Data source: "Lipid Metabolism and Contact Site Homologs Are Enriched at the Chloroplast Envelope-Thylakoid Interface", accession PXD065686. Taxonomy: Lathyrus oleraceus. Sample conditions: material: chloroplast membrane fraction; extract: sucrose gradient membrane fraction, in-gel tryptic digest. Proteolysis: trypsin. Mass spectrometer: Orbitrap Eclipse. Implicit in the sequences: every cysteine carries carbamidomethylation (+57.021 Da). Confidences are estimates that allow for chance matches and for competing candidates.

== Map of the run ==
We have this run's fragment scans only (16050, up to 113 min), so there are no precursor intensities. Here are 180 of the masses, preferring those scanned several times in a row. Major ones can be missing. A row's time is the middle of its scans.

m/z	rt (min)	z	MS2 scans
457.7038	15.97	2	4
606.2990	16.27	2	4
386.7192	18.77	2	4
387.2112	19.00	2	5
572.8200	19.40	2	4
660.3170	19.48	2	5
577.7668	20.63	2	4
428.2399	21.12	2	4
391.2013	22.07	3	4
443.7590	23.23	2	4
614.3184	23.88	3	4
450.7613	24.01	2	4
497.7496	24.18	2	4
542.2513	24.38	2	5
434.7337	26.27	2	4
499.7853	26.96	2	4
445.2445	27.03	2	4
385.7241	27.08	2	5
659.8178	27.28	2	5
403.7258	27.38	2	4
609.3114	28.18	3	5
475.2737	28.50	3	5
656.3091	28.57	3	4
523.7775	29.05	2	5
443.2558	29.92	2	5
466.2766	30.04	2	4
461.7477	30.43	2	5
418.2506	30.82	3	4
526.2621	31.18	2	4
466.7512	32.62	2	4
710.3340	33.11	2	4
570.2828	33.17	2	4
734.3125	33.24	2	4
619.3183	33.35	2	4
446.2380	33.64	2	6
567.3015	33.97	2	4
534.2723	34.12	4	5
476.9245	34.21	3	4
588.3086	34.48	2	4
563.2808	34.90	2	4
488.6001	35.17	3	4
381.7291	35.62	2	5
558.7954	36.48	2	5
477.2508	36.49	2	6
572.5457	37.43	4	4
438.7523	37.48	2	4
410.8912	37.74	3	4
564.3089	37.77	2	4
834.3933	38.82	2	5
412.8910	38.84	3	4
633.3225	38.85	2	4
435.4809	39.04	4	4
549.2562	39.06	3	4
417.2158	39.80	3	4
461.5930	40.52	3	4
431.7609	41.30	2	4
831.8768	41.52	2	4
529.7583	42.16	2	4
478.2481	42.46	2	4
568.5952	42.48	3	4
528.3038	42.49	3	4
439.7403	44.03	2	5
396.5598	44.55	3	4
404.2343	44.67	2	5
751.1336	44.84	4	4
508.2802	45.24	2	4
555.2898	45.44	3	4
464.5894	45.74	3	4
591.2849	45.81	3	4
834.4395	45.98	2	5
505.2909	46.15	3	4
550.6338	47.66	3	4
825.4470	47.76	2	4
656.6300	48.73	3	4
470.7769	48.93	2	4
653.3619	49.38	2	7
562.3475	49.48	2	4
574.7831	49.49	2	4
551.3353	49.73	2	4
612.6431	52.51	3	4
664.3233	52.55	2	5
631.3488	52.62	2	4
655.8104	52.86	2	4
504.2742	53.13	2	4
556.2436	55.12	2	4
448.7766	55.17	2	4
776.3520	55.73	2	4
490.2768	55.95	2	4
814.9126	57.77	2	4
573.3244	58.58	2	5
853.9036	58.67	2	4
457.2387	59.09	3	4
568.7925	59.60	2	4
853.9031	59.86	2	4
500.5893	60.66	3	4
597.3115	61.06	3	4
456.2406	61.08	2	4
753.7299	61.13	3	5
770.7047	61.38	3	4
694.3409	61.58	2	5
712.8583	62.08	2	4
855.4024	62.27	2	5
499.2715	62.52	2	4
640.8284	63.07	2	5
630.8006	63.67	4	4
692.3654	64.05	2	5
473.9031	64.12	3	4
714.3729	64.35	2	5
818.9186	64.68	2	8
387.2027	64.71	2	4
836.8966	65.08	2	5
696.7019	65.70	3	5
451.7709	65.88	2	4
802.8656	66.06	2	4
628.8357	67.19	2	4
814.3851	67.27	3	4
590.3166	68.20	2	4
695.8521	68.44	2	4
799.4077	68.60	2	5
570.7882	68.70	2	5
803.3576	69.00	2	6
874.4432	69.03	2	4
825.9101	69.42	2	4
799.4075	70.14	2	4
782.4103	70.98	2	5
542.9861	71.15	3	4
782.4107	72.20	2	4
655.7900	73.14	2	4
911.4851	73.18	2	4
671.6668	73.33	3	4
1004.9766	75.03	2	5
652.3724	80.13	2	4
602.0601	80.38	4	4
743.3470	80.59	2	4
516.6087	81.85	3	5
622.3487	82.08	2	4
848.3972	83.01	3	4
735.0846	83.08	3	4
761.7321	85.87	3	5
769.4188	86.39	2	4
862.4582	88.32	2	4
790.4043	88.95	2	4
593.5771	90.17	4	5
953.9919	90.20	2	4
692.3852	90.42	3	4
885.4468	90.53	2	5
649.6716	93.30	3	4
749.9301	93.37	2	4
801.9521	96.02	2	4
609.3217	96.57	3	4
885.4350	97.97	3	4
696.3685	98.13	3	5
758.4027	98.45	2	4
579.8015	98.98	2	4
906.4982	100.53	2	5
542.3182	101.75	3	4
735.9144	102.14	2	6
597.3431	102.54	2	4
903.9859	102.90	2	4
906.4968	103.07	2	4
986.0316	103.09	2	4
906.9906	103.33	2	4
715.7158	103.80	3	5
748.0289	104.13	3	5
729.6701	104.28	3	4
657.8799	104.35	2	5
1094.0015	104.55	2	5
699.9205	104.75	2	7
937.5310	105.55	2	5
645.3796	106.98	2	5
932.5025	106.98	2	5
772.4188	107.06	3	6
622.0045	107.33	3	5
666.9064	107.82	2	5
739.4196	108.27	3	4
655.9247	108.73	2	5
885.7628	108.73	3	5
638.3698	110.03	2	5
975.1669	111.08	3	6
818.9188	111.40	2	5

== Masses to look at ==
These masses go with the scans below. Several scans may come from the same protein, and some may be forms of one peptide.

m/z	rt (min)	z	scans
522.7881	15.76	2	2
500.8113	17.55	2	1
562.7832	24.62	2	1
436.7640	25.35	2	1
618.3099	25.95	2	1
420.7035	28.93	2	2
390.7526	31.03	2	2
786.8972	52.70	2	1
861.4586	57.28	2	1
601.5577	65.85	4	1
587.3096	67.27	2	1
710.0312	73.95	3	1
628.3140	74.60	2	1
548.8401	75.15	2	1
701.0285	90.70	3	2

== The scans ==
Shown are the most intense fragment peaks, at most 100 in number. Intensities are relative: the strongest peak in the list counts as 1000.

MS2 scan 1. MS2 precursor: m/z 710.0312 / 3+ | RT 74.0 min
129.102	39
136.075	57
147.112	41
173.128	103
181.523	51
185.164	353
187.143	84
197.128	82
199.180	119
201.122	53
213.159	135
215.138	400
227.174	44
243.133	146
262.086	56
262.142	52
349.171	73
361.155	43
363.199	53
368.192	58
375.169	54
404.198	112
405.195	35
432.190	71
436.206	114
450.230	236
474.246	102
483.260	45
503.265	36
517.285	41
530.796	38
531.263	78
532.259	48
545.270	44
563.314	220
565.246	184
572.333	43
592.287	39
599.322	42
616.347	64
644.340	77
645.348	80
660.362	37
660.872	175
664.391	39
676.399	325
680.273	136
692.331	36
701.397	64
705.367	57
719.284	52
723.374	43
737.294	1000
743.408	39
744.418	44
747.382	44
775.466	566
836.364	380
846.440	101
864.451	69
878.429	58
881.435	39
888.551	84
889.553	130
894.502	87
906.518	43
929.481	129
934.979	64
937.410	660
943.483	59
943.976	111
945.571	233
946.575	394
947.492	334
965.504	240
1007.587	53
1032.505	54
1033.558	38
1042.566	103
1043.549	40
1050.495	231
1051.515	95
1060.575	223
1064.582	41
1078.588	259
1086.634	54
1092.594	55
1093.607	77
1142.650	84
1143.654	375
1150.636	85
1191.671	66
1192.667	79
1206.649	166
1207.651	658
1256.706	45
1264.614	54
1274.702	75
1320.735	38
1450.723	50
Putative peptide: ELLGAGHSVTILTVGDESSDK (near certain)
Source protein: Chloroplast stem-loop binding protein of 41 kDa a (KIW84_061687, A0A9D4W580)
Annotated peaks:
129.102 → y1-H2O
147.112 → y1
173.128 → internal VT-CO
199.180 → internal LL-CO
201.122 → internal VT
215.138 → a2
227.174 → internal LL
243.133 → b2
262.142 → y2
349.171 → y3
436.206 → y4
474.246 → b10-H2O²⁺
483.260 → b10²⁺
530.796 → b11-H2O²⁺
565.246 → y5
680.273 → y6
719.284 → y7-H2O
737.294 → y7
747.382 → b8-H2O
836.364 → y8
846.440 → b9-H2O
864.451 → b9
878.429 → y18-NH3²⁺
937.410 → y9
943.483 → y19²⁺
947.492 → b10-H2O
965.504 → b10
1050.495 → y10
1060.575 → b11-H2O
1078.588 → b11
1191.671 → b12
1192.667 → b12 13C
1264.614 → y12
1274.702 → b13-H2O
1450.723 → y14

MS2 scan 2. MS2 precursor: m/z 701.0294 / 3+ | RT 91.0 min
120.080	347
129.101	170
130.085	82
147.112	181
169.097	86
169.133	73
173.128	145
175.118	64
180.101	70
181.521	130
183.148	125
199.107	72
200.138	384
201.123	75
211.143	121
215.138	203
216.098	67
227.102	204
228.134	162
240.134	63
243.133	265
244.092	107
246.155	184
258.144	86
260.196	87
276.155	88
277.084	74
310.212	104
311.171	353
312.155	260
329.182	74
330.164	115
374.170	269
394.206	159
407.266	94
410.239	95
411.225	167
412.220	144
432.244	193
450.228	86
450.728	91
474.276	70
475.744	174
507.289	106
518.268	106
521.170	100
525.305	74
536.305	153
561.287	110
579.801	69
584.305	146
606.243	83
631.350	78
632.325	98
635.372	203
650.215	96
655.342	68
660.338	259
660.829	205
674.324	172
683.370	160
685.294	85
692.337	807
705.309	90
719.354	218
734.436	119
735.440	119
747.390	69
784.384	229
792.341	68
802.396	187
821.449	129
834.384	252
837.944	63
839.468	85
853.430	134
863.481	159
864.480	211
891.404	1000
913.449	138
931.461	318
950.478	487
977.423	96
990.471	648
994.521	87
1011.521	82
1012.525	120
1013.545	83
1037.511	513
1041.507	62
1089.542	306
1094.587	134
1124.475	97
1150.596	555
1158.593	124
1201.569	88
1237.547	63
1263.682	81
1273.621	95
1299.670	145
Putative peptide: IESVPEFPLVVGDSAEGVEK (near certain)
Source protein: 60S ribosomal protein L4 (KIW84_064926, A0A9D4WDL0)
Annotated peaks:
120.080 → immonium F
129.101 → y1-H2O
130.085 → y1-NH3
147.112 → y1
215.138 → a2
243.133 → b2
258.144 → y2-H2O
276.155 → y2
310.212 → internal PLV
312.155 → b3-H2O
330.164 → b3
374.170 → internal PEF
411.225 → b4-H2O
432.244 → y4
561.287 → y5
584.305 → internal PEFPL
632.325 → y6
683.370 → internal PEFPLV
719.354 → y7
784.384 → b7-H2O
802.396 → b7
834.384 → y8
891.404 → y9
990.471 → y10
994.521 → b9-H2O
1012.525 → b9
1089.542 → y11
1299.670 → y13
Probably co-isolated: QDFM(ox)EVVEFLK, 2+, precursor 700.84. Ions: b2 244.092, y2 260.196, y3 407.266, y4 536.305, y5 635.372, y7 863.481

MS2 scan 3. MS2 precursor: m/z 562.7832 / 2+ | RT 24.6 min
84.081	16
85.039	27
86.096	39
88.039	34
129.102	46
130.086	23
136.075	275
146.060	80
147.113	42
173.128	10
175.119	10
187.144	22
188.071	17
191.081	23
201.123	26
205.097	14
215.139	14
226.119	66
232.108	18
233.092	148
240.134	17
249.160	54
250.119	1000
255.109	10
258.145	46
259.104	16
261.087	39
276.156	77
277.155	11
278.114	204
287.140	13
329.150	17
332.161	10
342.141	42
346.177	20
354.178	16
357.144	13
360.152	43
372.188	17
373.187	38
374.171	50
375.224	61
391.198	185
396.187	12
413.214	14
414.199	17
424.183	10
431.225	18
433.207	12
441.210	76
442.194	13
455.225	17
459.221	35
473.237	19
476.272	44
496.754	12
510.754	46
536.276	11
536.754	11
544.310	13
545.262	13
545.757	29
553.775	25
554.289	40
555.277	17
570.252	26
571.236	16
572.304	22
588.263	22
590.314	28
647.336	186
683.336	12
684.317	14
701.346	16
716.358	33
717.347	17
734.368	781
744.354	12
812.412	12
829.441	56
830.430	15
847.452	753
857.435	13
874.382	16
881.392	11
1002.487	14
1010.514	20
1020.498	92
Putative peptide: NYLSGNTVEK (near certain)
Source protein: Translation elongation factor P/YeiP central domain-containing protein (KIW84_033927, A0A9D4Y1D4)
Annotated peaks:
84.081 → immonium K-NH3
86.096 → immonium L/I
129.102 → y1-H2O
130.086 → y1-NH3
136.075 → immonium Y
147.113 → y1
173.128 → internal LS-CO
201.123 → internal LS
249.160 → internal YL-CO
250.119 → a2
258.145 → y2-H2O
259.104 → internal SGN
261.087 → b2-NH3
276.156 → y2
277.155 → internal YL
278.114 → b2
360.152 → internal SGNT
372.188 → internal LSGN
373.187 → b3-H2O
374.171 → b3-NH3
375.224 → y3
391.198 → b3
476.272 → y4
496.754 → y9-H2O²⁺
553.775 → prec-H2O²⁺
572.304 → y5-H2O
590.314 → y5
647.336 → y6
716.358 → y7-H2O
717.347 → y7-NH3
734.368 → y7
829.441 → y8-H2O
830.430 → y8-NH3
847.452 → y8
1010.514 → y9

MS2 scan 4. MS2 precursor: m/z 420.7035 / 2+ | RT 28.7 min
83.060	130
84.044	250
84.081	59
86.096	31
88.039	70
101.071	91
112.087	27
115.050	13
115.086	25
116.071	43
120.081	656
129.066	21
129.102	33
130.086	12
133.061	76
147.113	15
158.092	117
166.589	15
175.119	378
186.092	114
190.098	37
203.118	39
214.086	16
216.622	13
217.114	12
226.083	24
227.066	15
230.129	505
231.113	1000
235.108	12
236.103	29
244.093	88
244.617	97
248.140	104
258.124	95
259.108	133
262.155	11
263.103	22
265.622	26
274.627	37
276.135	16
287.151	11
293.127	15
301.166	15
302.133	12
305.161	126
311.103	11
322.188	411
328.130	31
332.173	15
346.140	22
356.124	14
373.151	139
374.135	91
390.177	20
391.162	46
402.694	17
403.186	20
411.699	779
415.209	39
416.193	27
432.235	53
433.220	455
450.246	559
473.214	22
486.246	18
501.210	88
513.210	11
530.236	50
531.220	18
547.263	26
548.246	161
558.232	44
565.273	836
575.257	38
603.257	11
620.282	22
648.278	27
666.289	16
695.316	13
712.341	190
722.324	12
Putative peptide: unknown

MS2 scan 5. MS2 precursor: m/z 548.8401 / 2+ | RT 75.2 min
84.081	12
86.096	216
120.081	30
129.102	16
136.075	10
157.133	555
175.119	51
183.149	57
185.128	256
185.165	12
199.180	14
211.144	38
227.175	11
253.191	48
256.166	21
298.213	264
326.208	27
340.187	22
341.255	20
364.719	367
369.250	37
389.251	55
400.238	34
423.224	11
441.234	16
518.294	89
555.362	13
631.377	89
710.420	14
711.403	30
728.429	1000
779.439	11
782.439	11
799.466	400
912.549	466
Putative peptide: AILAPLETIR (near certain)
Source protein: Mitochondrial adenine nucleotide transporter BTL1 (KIW84_076869, A0A9D5A422)
Annotated peaks:
86.096 → immonium L/I
157.133 → a2
175.119 → y1
183.149 → internal PL-CO
185.128 → b2
199.180 → internal IL-CO
211.144 → internal PL
227.175 → internal IL
298.213 → b3
340.187 → internal PLE
341.255 → a4
364.719 → y6²⁺
369.250 → b4
389.251 → y3
400.238 → y7²⁺
441.234 → internal PLET
518.294 → y4
631.377 → y5
710.420 → y6-H2O
711.403 → y6-NH3
728.429 → y6
782.439 → y7-NH3
799.466 → y7
912.549 → y8

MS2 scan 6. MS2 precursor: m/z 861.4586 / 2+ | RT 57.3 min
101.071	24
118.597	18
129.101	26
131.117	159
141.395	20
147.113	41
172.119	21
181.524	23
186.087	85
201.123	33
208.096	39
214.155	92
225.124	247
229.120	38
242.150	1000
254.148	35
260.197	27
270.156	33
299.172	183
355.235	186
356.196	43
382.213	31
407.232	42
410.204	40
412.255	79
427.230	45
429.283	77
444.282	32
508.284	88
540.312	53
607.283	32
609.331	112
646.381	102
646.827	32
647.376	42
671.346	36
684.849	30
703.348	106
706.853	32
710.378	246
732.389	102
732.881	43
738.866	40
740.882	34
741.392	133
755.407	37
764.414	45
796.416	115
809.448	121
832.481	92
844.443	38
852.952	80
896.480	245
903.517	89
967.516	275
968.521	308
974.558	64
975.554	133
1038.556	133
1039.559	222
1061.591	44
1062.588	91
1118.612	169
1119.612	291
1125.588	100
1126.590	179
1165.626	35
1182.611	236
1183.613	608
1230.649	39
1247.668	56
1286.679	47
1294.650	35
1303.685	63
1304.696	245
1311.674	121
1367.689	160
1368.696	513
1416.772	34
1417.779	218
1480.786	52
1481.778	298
Putative peptide: IQLGQGSAASVTTTM(ox)LK (near certain)
Source protein: Uncharacterized protein (KIW84_071829, A0A9D4ZU85)
Annotated peaks:
101.071 → immonium Q
129.101 → y1-H2O
147.113 → y1
214.155 → a2
225.124 → b2-NH3
242.150 → b2
260.197 → y2
299.172 → internal QLG
355.235 → b3
356.196 → internal LGQG
407.232 → y3
412.255 → b4
427.230 → internal QLGQ
444.282 → y4-CH4SO
508.284 → y4
540.312 → b5
609.331 → y5
646.381 → y6-CH4SO
646.827 → y13-H2O²⁺
710.378 → y6
740.882 → y15²⁺
755.407 → b8
796.416 → y16-NH3²⁺
809.448 → y7
832.481 → y8-CH4SO
852.952 → prec-NH3²⁺
896.480 → y8
903.517 → y9-CH4SO
967.516 → y9
968.521 → y9 13C
974.558 → y10-CH4SO
1038.556 → y10
1061.591 → y11-CH4SO
1118.612 → y12-CH4SO
1125.588 → y11
1182.611 → y12
1303.685 → y14-CH4SO
1367.689 → y14
1416.772 → y15-CH4SO
1480.786 → y15

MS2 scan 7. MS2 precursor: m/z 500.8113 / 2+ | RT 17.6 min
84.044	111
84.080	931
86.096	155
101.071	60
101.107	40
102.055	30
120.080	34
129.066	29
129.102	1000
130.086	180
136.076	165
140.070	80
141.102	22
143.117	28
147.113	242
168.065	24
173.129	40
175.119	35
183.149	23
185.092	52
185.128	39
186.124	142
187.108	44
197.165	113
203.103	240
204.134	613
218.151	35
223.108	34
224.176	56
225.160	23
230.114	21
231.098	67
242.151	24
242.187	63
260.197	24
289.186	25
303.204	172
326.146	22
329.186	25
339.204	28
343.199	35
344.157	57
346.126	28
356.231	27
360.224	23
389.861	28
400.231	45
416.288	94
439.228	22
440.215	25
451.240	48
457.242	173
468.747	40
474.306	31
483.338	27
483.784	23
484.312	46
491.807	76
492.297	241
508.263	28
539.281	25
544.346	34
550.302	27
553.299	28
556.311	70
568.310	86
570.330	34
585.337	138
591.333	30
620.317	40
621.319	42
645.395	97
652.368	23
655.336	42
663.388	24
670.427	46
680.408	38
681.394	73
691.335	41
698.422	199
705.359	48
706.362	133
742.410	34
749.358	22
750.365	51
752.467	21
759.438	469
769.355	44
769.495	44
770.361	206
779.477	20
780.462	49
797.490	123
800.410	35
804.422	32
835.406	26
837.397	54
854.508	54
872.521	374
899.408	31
Putative peptide: KLNTQLVGK (near certain)
Source protein: CRM domain-containing protein (KIW84_074208, A0A9D4VT60)
Annotated peaks:
84.044 → immonium Q-NH3
84.080 → immonium K-NH3
86.096 → immonium L/I
101.071 → immonium Q
101.107 → a1
129.102 → y1-H2O
130.086 → y1-NH3
147.113 → y1
186.124 → y2-H2O
187.108 → y2-NH3
204.134 → y2
224.176 → b2-H2O
225.160 → b2-NH3
230.114 → internal TQ
242.151 → internal QL
242.187 → b2
303.204 → y3
326.146 → internal NTQ-H2O
329.186 → internal LNT
339.204 → b3-NH3
343.199 → internal TQL
344.157 → internal NTQ
356.231 → b3
416.288 → y4
457.242 → internal LNTQ
491.807 → prec-H2O²⁺
492.297 → prec-NH3²⁺
544.346 → y5
568.310 → b5-NH3
585.337 → b5
645.395 → y6
670.427 → a6
680.408 → b6-H2O
681.394 → b6-NH3
698.422 → b6
742.410 → y7-NH3
759.438 → y7
769.495 → a7
779.477 → b7-H2O
780.462 → b7-NH3
797.490 → b7
854.508 → b8
872.521 → y8
Probably co-isolated: TEDFM(ox)AAAK, 2+, precursor 500.23. Ions: y2 218.151, b2 231.098, y3 289.186, b3 346.126, y4 360.224, y7 769.355

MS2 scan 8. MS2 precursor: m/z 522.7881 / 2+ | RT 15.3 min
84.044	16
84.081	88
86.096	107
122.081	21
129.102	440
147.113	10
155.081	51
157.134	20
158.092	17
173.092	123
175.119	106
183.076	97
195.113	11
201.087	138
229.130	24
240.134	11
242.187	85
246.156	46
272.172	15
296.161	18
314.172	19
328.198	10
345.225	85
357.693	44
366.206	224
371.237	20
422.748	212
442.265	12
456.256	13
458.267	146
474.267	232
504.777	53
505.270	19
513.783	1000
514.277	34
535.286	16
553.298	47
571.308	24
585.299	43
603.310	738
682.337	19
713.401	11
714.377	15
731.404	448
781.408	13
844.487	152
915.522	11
Putative peptide: EALKEEVAR (near certain)
Source protein: Uncharacterized protein (KIW84_073092, A0A9D4ZWU9)
Annotated peaks:
84.044 → immonium E-H2O
84.081 → immonium K-NH3
86.096 → immonium L/I
158.092 → y1-NH3
173.092 → a2
175.119 → y1
183.076 → b2-H2O
201.087 → b2
229.130 → y2-NH3
242.187 → internal LK
246.156 → y2
296.161 → b3-H2O
314.172 → b3
328.198 → y3-NH3
345.225 → y3
357.693 → y6-NH3²⁺
366.206 → y6²⁺
422.748 → y7²⁺
442.265 → b4
456.256 → y4-H2O
458.267 → y8²⁺
474.267 → y4
513.783 → prec-H2O²⁺
514.277 → prec-NH3²⁺
553.298 → b5-H2O
571.308 → b5
585.299 → y5-H2O
603.310 → y5
682.337 → b6-H2O
713.401 → y6-H2O
714.377 → y6-NH3
731.404 → y6
781.408 → b7-H2O
844.487 → y7
915.522 → y8

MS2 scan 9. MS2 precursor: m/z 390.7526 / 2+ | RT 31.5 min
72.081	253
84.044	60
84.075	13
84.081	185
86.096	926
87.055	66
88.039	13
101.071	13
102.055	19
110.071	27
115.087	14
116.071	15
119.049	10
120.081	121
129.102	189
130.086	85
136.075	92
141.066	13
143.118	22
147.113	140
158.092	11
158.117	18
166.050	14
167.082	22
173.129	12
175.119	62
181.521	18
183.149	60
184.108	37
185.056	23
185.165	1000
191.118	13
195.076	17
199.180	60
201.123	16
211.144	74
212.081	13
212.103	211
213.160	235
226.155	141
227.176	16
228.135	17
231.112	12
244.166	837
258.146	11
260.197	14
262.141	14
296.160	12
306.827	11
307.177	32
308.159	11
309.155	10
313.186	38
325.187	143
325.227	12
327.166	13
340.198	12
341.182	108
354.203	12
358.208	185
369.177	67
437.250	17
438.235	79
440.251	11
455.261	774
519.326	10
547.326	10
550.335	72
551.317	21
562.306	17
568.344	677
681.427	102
Putative peptide: VILPNPK (near certain)
Source protein: NERD domain-containing protein (KIW84_025531, A0A9D4YIM5)
Annotated peaks:
72.081 → immonium V
84.081 → immonium K-NH3
86.096 → immonium L/I
87.055 → immonium N
129.102 → y1-H2O
130.086 → y1-NH3
147.113 → y1
183.149 → internal LP-CO
184.108 → internal PN-CO
185.165 → a2
199.180 → internal IL-CO
211.144 → internal LP
212.103 → internal PN
213.160 → b2
226.155 → y2-H2O
227.176 → internal IL
228.135 → y4²⁺
244.166 → y2
309.155 → internal PNP
325.187 → internal LPN
340.198 → y3-H2O
341.182 → y3-NH3
358.208 → y3
437.250 → y4-H2O
438.235 → y4-NH3
455.261 → y4
519.326 → b5-H2O
551.317 → y5-NH3
568.344 → y5
681.427 → y6

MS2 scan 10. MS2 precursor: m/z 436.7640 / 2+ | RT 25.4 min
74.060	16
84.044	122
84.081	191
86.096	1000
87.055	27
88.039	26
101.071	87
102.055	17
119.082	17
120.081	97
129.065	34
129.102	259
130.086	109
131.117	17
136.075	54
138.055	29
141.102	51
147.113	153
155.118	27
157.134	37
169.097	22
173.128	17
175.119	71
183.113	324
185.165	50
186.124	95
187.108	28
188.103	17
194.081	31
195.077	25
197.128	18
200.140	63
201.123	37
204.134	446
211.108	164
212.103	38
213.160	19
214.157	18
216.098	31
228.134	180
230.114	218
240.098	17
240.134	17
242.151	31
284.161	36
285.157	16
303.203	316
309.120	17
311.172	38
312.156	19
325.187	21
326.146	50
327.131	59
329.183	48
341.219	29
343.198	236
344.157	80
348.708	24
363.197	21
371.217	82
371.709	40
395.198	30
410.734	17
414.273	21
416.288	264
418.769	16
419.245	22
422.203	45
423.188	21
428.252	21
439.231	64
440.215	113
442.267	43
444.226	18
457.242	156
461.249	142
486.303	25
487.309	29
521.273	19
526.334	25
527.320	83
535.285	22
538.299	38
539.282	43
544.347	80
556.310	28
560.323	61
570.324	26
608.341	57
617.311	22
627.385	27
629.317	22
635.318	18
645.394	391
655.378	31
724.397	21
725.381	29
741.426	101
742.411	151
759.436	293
Against scan 7, the neutral mass is about 128.09 Da lighter. Recurring here: that scan's y1, y2, y3, y4, y5, y6 and y7. Shifted by that mass: scan 7's b3 to 228.134 (b2 here), b5 to 457.242 (b4 here), b6 to 570.324 (b5 here).
Putative peptide: LNTQLVGK (near certain)
Source protein: CRM domain-containing protein (KIW84_074208, A0A9D4VT60)
Annotated peaks:
74.060 → immonium T
84.044 → immonium Q-NH3
84.081 → immonium K-NH3
86.096 → immonium L/I
87.055 → immonium N
101.071 → immonium Q
129.102 → y1-H2O
130.086 → y1-NH3
147.113 → y1
185.165 → internal LV-CO
186.124 → y2-H2O
187.108 → y2-NH3
188.103 → internal NT-CO
200.140 → a2
204.134 → y2
211.108 → b2-NH3
212.103 → internal TQ-H2O
213.160 → internal LV
214.157 → internal QL-CO
216.098 → internal NT
228.134 → b2
230.114 → internal TQ
242.151 → internal QL
303.203 → y3
311.172 → b3-H2O
312.156 → b3-NH3
325.187 → internal TQL-H2O
326.146 → internal NTQ-H2O
329.183 → b3
341.219 → internal QLV
343.198 → internal TQL
344.157 → internal NTQ
371.217 → y7-H2O²⁺
371.709 → y7-NH3²⁺
416.288 → y4
428.252 → prec-NH3²⁺
439.231 → b4-H2O
440.215 → b4-NH3
442.267 → internal TQLV
457.242 → b4
527.320 → y5-NH3
544.347 → y5
570.324 → b5
627.385 → y6-H2O
645.394 → y6
741.426 → y7-H2O
742.411 → y7-NH3
759.436 → y7

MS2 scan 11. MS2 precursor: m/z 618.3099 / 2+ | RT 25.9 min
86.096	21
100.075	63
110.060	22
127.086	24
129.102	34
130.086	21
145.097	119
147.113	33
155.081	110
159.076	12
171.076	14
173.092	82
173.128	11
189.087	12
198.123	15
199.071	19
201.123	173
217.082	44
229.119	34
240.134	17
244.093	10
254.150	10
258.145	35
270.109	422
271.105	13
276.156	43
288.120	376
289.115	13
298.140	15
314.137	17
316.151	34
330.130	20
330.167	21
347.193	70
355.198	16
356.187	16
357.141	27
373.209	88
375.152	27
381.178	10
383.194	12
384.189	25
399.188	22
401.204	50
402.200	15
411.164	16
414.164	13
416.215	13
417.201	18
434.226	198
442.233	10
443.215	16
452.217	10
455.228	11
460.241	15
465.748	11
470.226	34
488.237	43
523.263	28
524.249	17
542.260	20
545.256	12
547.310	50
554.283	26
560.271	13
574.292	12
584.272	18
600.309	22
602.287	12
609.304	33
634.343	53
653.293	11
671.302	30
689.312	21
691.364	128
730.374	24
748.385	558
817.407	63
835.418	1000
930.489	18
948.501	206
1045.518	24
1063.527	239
Putative peptide: ATDLSGGSISAEK (near certain)
Source protein: Methyltransferase (KIW84_050386, A0A9D4WL31)
Annotated peaks:
86.096 → immonium L/I
129.102 → y1-H2O
130.086 → y1-NH3
145.097 → a2
147.113 → y1
155.081 → b2-H2O
159.076 → internal SA
173.092 → b2
173.128 → internal LS-CO
189.087 → internal TD-CO
199.071 → internal TD-H2O
201.123 → internal LS
217.082 → internal TD
229.119 → internal DL
258.145 → y2-H2O
270.109 → b3-H2O
276.156 → y2
288.120 → b3
289.115 → internal SGGS
298.140 → internal DLS-H2O
316.151 → internal DLS
330.167 → y3-NH3
347.193 → y3
373.209 → a4
383.194 → b4-H2O
401.204 → b4
416.215 → y4-H2O
417.201 → y4-NH3
434.226 → y4
460.241 → a5
465.748 → y10-H2O²⁺
470.226 → b5-H2O
488.237 → b5
523.263 → y11-H2O²⁺
545.256 → b6
547.310 → y5
584.272 → b7-H2O
609.304 → prec-H2O²⁺
634.343 → y6
671.302 → b8-H2O
689.312 → b8
691.364 → y7
730.374 → y8-H2O
748.385 → y8
817.407 → y9-H2O
835.418 → y9
930.489 → y10-H2O
948.501 → y10
1045.518 → y11-H2O
1063.527 → y11

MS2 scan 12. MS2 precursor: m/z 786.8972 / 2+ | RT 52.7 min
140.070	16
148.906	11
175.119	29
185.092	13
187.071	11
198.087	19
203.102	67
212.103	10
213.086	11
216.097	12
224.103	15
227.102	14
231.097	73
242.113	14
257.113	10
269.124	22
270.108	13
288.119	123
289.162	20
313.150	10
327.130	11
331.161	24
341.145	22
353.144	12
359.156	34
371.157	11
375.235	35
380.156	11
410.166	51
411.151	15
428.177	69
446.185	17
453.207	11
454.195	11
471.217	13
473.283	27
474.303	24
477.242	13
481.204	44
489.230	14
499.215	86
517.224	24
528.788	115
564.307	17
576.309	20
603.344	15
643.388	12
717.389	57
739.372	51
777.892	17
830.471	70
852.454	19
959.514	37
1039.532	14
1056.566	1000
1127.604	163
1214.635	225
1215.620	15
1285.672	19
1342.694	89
Putative peptide: TEGASAPELNEVTVR (near certain)
Source protein: NERD domain-containing protein (KIW84_025531, A0A9D4YIM5)
Annotated peaks:
175.119 → y1
187.071 → internal EG
198.087 → internal GAS-H2O
203.102 → a2
213.086 → b2-H2O
216.097 → internal GAS
227.102 → internal PE
231.097 → b2
270.108 → b3-H2O
288.119 → b3
331.161 → a4
341.145 → b4-H2O
359.156 → b4
375.235 → y3
428.177 → b5-H2O
446.185 → b5
474.303 → y4
489.230 → a6
499.215 → b6-H2O
517.224 → b6
528.788 → y9²⁺
564.307 → y10²⁺
603.344 → y5
717.389 → y6
777.892 → prec-H2O²⁺
830.471 → y7
959.514 → y8
1039.532 → y9-NH3
1056.566 → y9
1127.604 → y10
1214.635 → y11
1285.672 → y12
1342.694 → y13
Probably co-isolated: ATDDKGAEM(ox)VTDEGAIYVTSNR, 3+, precursor 787.03. Ions: y2 289.162, y4 477.242, y5 576.309, y6 739.372, y7 852.454

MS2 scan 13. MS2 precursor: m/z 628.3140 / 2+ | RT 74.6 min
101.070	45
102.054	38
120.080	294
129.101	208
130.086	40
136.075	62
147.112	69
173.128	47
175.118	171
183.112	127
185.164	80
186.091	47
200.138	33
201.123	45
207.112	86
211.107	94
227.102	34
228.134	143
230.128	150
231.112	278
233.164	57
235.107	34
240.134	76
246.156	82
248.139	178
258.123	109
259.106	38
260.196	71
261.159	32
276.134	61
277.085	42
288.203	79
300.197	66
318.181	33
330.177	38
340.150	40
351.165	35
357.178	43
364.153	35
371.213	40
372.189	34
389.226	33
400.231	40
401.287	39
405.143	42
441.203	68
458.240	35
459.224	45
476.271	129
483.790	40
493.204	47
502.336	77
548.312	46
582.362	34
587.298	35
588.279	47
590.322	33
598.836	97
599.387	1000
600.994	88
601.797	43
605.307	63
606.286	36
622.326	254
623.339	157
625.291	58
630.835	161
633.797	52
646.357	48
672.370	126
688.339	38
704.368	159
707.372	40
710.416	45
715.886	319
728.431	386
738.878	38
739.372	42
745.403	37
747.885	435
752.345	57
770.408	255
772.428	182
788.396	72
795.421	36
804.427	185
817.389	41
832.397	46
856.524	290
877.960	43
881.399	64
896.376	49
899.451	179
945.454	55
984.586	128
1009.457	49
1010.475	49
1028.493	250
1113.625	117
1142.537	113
Putative peptide: LNEEFFSEIK (near certain)
Source protein: Uncharacterized protein (KIW84_025246, A0A9D4YJ12)
Annotated peaks:
102.054 → immonium E
120.080 → immonium F
129.101 → y1-H2O
130.086 → y1-NH3
147.112 → y1
200.138 → a2
211.107 → b2-NH3
228.134 → b2
260.196 → y2
340.150 → b3-NH3
357.178 → b3
476.271 → y4
623.339 → y5
770.408 → y6
899.451 → y7
1010.475 → y8-H2O
1028.493 → y8
1142.537 → y9
Probably co-isolated: QFLSFM(ox)EQKEPTILR, 3+, precursor 628.33. Ions: y1 175.118, b2 276.134, y2 288.203, y3 401.287, y4 502.336, y5 599.387, y6 728.431, y7 856.524, y8 984.586, y9 1113.625

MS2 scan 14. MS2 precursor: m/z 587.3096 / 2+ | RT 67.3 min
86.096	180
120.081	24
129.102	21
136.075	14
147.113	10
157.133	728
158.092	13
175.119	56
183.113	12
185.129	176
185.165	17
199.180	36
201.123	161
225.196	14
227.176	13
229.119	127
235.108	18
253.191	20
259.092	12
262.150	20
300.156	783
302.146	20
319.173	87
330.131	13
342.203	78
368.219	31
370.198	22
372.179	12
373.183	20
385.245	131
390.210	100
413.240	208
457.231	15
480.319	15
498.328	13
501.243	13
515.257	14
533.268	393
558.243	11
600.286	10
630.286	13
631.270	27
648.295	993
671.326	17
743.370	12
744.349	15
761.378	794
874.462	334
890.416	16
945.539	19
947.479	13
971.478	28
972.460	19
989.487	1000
Putative peptide: unidentified

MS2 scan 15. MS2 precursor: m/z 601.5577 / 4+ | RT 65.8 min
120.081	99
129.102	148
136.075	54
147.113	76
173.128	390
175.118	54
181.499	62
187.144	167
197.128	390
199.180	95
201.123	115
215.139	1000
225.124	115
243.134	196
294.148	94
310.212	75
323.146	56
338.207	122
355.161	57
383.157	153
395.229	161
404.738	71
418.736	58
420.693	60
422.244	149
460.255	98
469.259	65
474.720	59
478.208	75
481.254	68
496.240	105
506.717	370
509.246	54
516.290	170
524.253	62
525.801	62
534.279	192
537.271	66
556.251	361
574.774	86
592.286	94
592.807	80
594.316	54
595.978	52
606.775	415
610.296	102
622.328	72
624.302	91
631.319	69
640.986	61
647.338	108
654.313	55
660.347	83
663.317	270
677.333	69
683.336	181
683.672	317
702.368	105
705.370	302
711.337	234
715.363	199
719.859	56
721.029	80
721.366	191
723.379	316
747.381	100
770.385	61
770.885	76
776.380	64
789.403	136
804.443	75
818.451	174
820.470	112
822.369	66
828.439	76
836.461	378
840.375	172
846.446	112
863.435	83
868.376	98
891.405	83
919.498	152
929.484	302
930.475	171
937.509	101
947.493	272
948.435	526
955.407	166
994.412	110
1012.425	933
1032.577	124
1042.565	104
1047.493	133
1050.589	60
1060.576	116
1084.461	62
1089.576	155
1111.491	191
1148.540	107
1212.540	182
Compared with scan 1, this peptide measures about 275.13 Da heavier. Shared peaks include that scan's b2 and y1. Shifted by that mass: that scan's y2 to 537.271 (y4 here), y3 to 624.302 (y5 here), y4 to 711.337 (y6 here), y5 to 840.375 (y7 here), y6 to 955.407 (y8 here).
Putative peptide: ELLGAGHSVTILTVGDESSDKM(ox)K (near certain)
Source protein: Chloroplast stem-loop binding protein of 41 kDa a (KIW84_061687, A0A9D4W580)
Annotated peaks:
129.102 → y1-H2O
147.113 → y1
173.128 → internal VT-CO
201.123 → internal VT
215.139 → a2
225.124 → b2-H2O
243.134 → b2
294.148 → y2
323.146 → internal GAGH
338.207 → b3-H2O
395.229 → b4-H2O
420.693 → y7²⁺
422.244 → y3
474.720 → y9-CH4SO²⁺
478.208 → y8²⁺
506.717 → y9²⁺
524.253 → y10-CH4SO²⁺
537.271 → y4
556.251 → y10²⁺
574.774 → y11-CH4SO²⁺
606.775 → y11²⁺
624.302 → y5
631.319 → y12-CH4SO²⁺
647.338 → y6-CH4SO
654.313 → y12-H2O²⁺
660.347 → b7-H2O
663.317 → y12²⁺
683.336 → y20³⁺
683.672 → y20³⁺ 13C
711.337 → y6
719.859 → y13²⁺
721.029 → y21³⁺
721.366 → y21³⁺ 13C
747.381 → b8-H2O
770.385 → y14²⁺
770.885 → y14²⁺ 13C
776.380 → y7-CH4SO
822.369 → y7-H2O
840.375 → y7
846.446 → b9-H2O
863.435 → y16²⁺
891.405 → y8-CH4SO
947.493 → b10-H2O
955.407 → y8
994.412 → y9-H2O
1012.425 → y9
1047.493 → y10-CH4SO
1060.576 → b11-H2O
1111.491 → y10
1148.540 → y11-CH4SO
1212.540 → y11

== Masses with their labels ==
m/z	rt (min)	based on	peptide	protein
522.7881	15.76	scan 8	EALKEEVAR	Uncharacterized protein (A0A9D4ZWU9)
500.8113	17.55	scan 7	KLNTQLVGK	CRM domain-containing protein (A0A9D4VT60)
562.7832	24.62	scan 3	NYLSGNTVEK	Translation elongation factor P/YeiP central domain-containing protein (A0A9D4Y1D4)
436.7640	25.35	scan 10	LNTQLVGK	CRM domain-containing protein (A0A9D4VT60)
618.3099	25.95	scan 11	ATDLSGGSISAEK	Methyltransferase (A0A9D4WL31)
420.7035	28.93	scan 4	no label	-
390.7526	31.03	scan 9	VILPNPK	NERD domain-containing protein (A0A9D4YIM5)
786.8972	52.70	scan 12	TEGASAPELNEVTVR	NERD domain-containing protein (A0A9D4YIM5)
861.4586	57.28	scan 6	IQLGQGSAASVTTTM(ox)LK	Uncharacterized protein (A0A9D4ZU85)
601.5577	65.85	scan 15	ELLGAGHSVTILTVGDESSDKM(ox)K	Chloroplast stem-loop binding protein of 41 kDa a (A0A9D4W580)
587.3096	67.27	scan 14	no label	-
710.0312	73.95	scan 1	ELLGAGHSVTILTVGDESSDK	Chloroplast stem-loop binding protein of 41 kDa a (A0A9D4W580)
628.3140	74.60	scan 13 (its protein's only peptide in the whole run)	LNEEFFSEIK	Uncharacterized protein (A0A9D4YJ12) (rests on one peptide)
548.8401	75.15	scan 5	AILAPLETIR	Mitochondrial adenine nucleotide transporter BTL1 (A0A9D5A422)
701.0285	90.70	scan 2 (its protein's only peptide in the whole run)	IESVPEFPLVVGDSAEGVEK	60S ribosomal protein L4 (A0A9D4WDL0) (rests on one peptide)

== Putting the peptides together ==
- Scans 1 and 15: 2 peptides of Chloroplast stem-loop binding protein of 41 kDa a (KIW84_061687, A0A9D4W580). These scans cover residues 97-119 of its 401 residues.
- Scans 7 and 10: 2 peptides of CRM domain-containing protein (KIW84_074208, A0A9D4VT60). These scans cover residues 160-168 of its 282 residues.
- Scans 9 and 12: 2 peptides of NERD domain-containing protein (KIW84_025531, A0A9D4YIM5). These scans cover residues 145-151 and 279-293 of its 323 residues.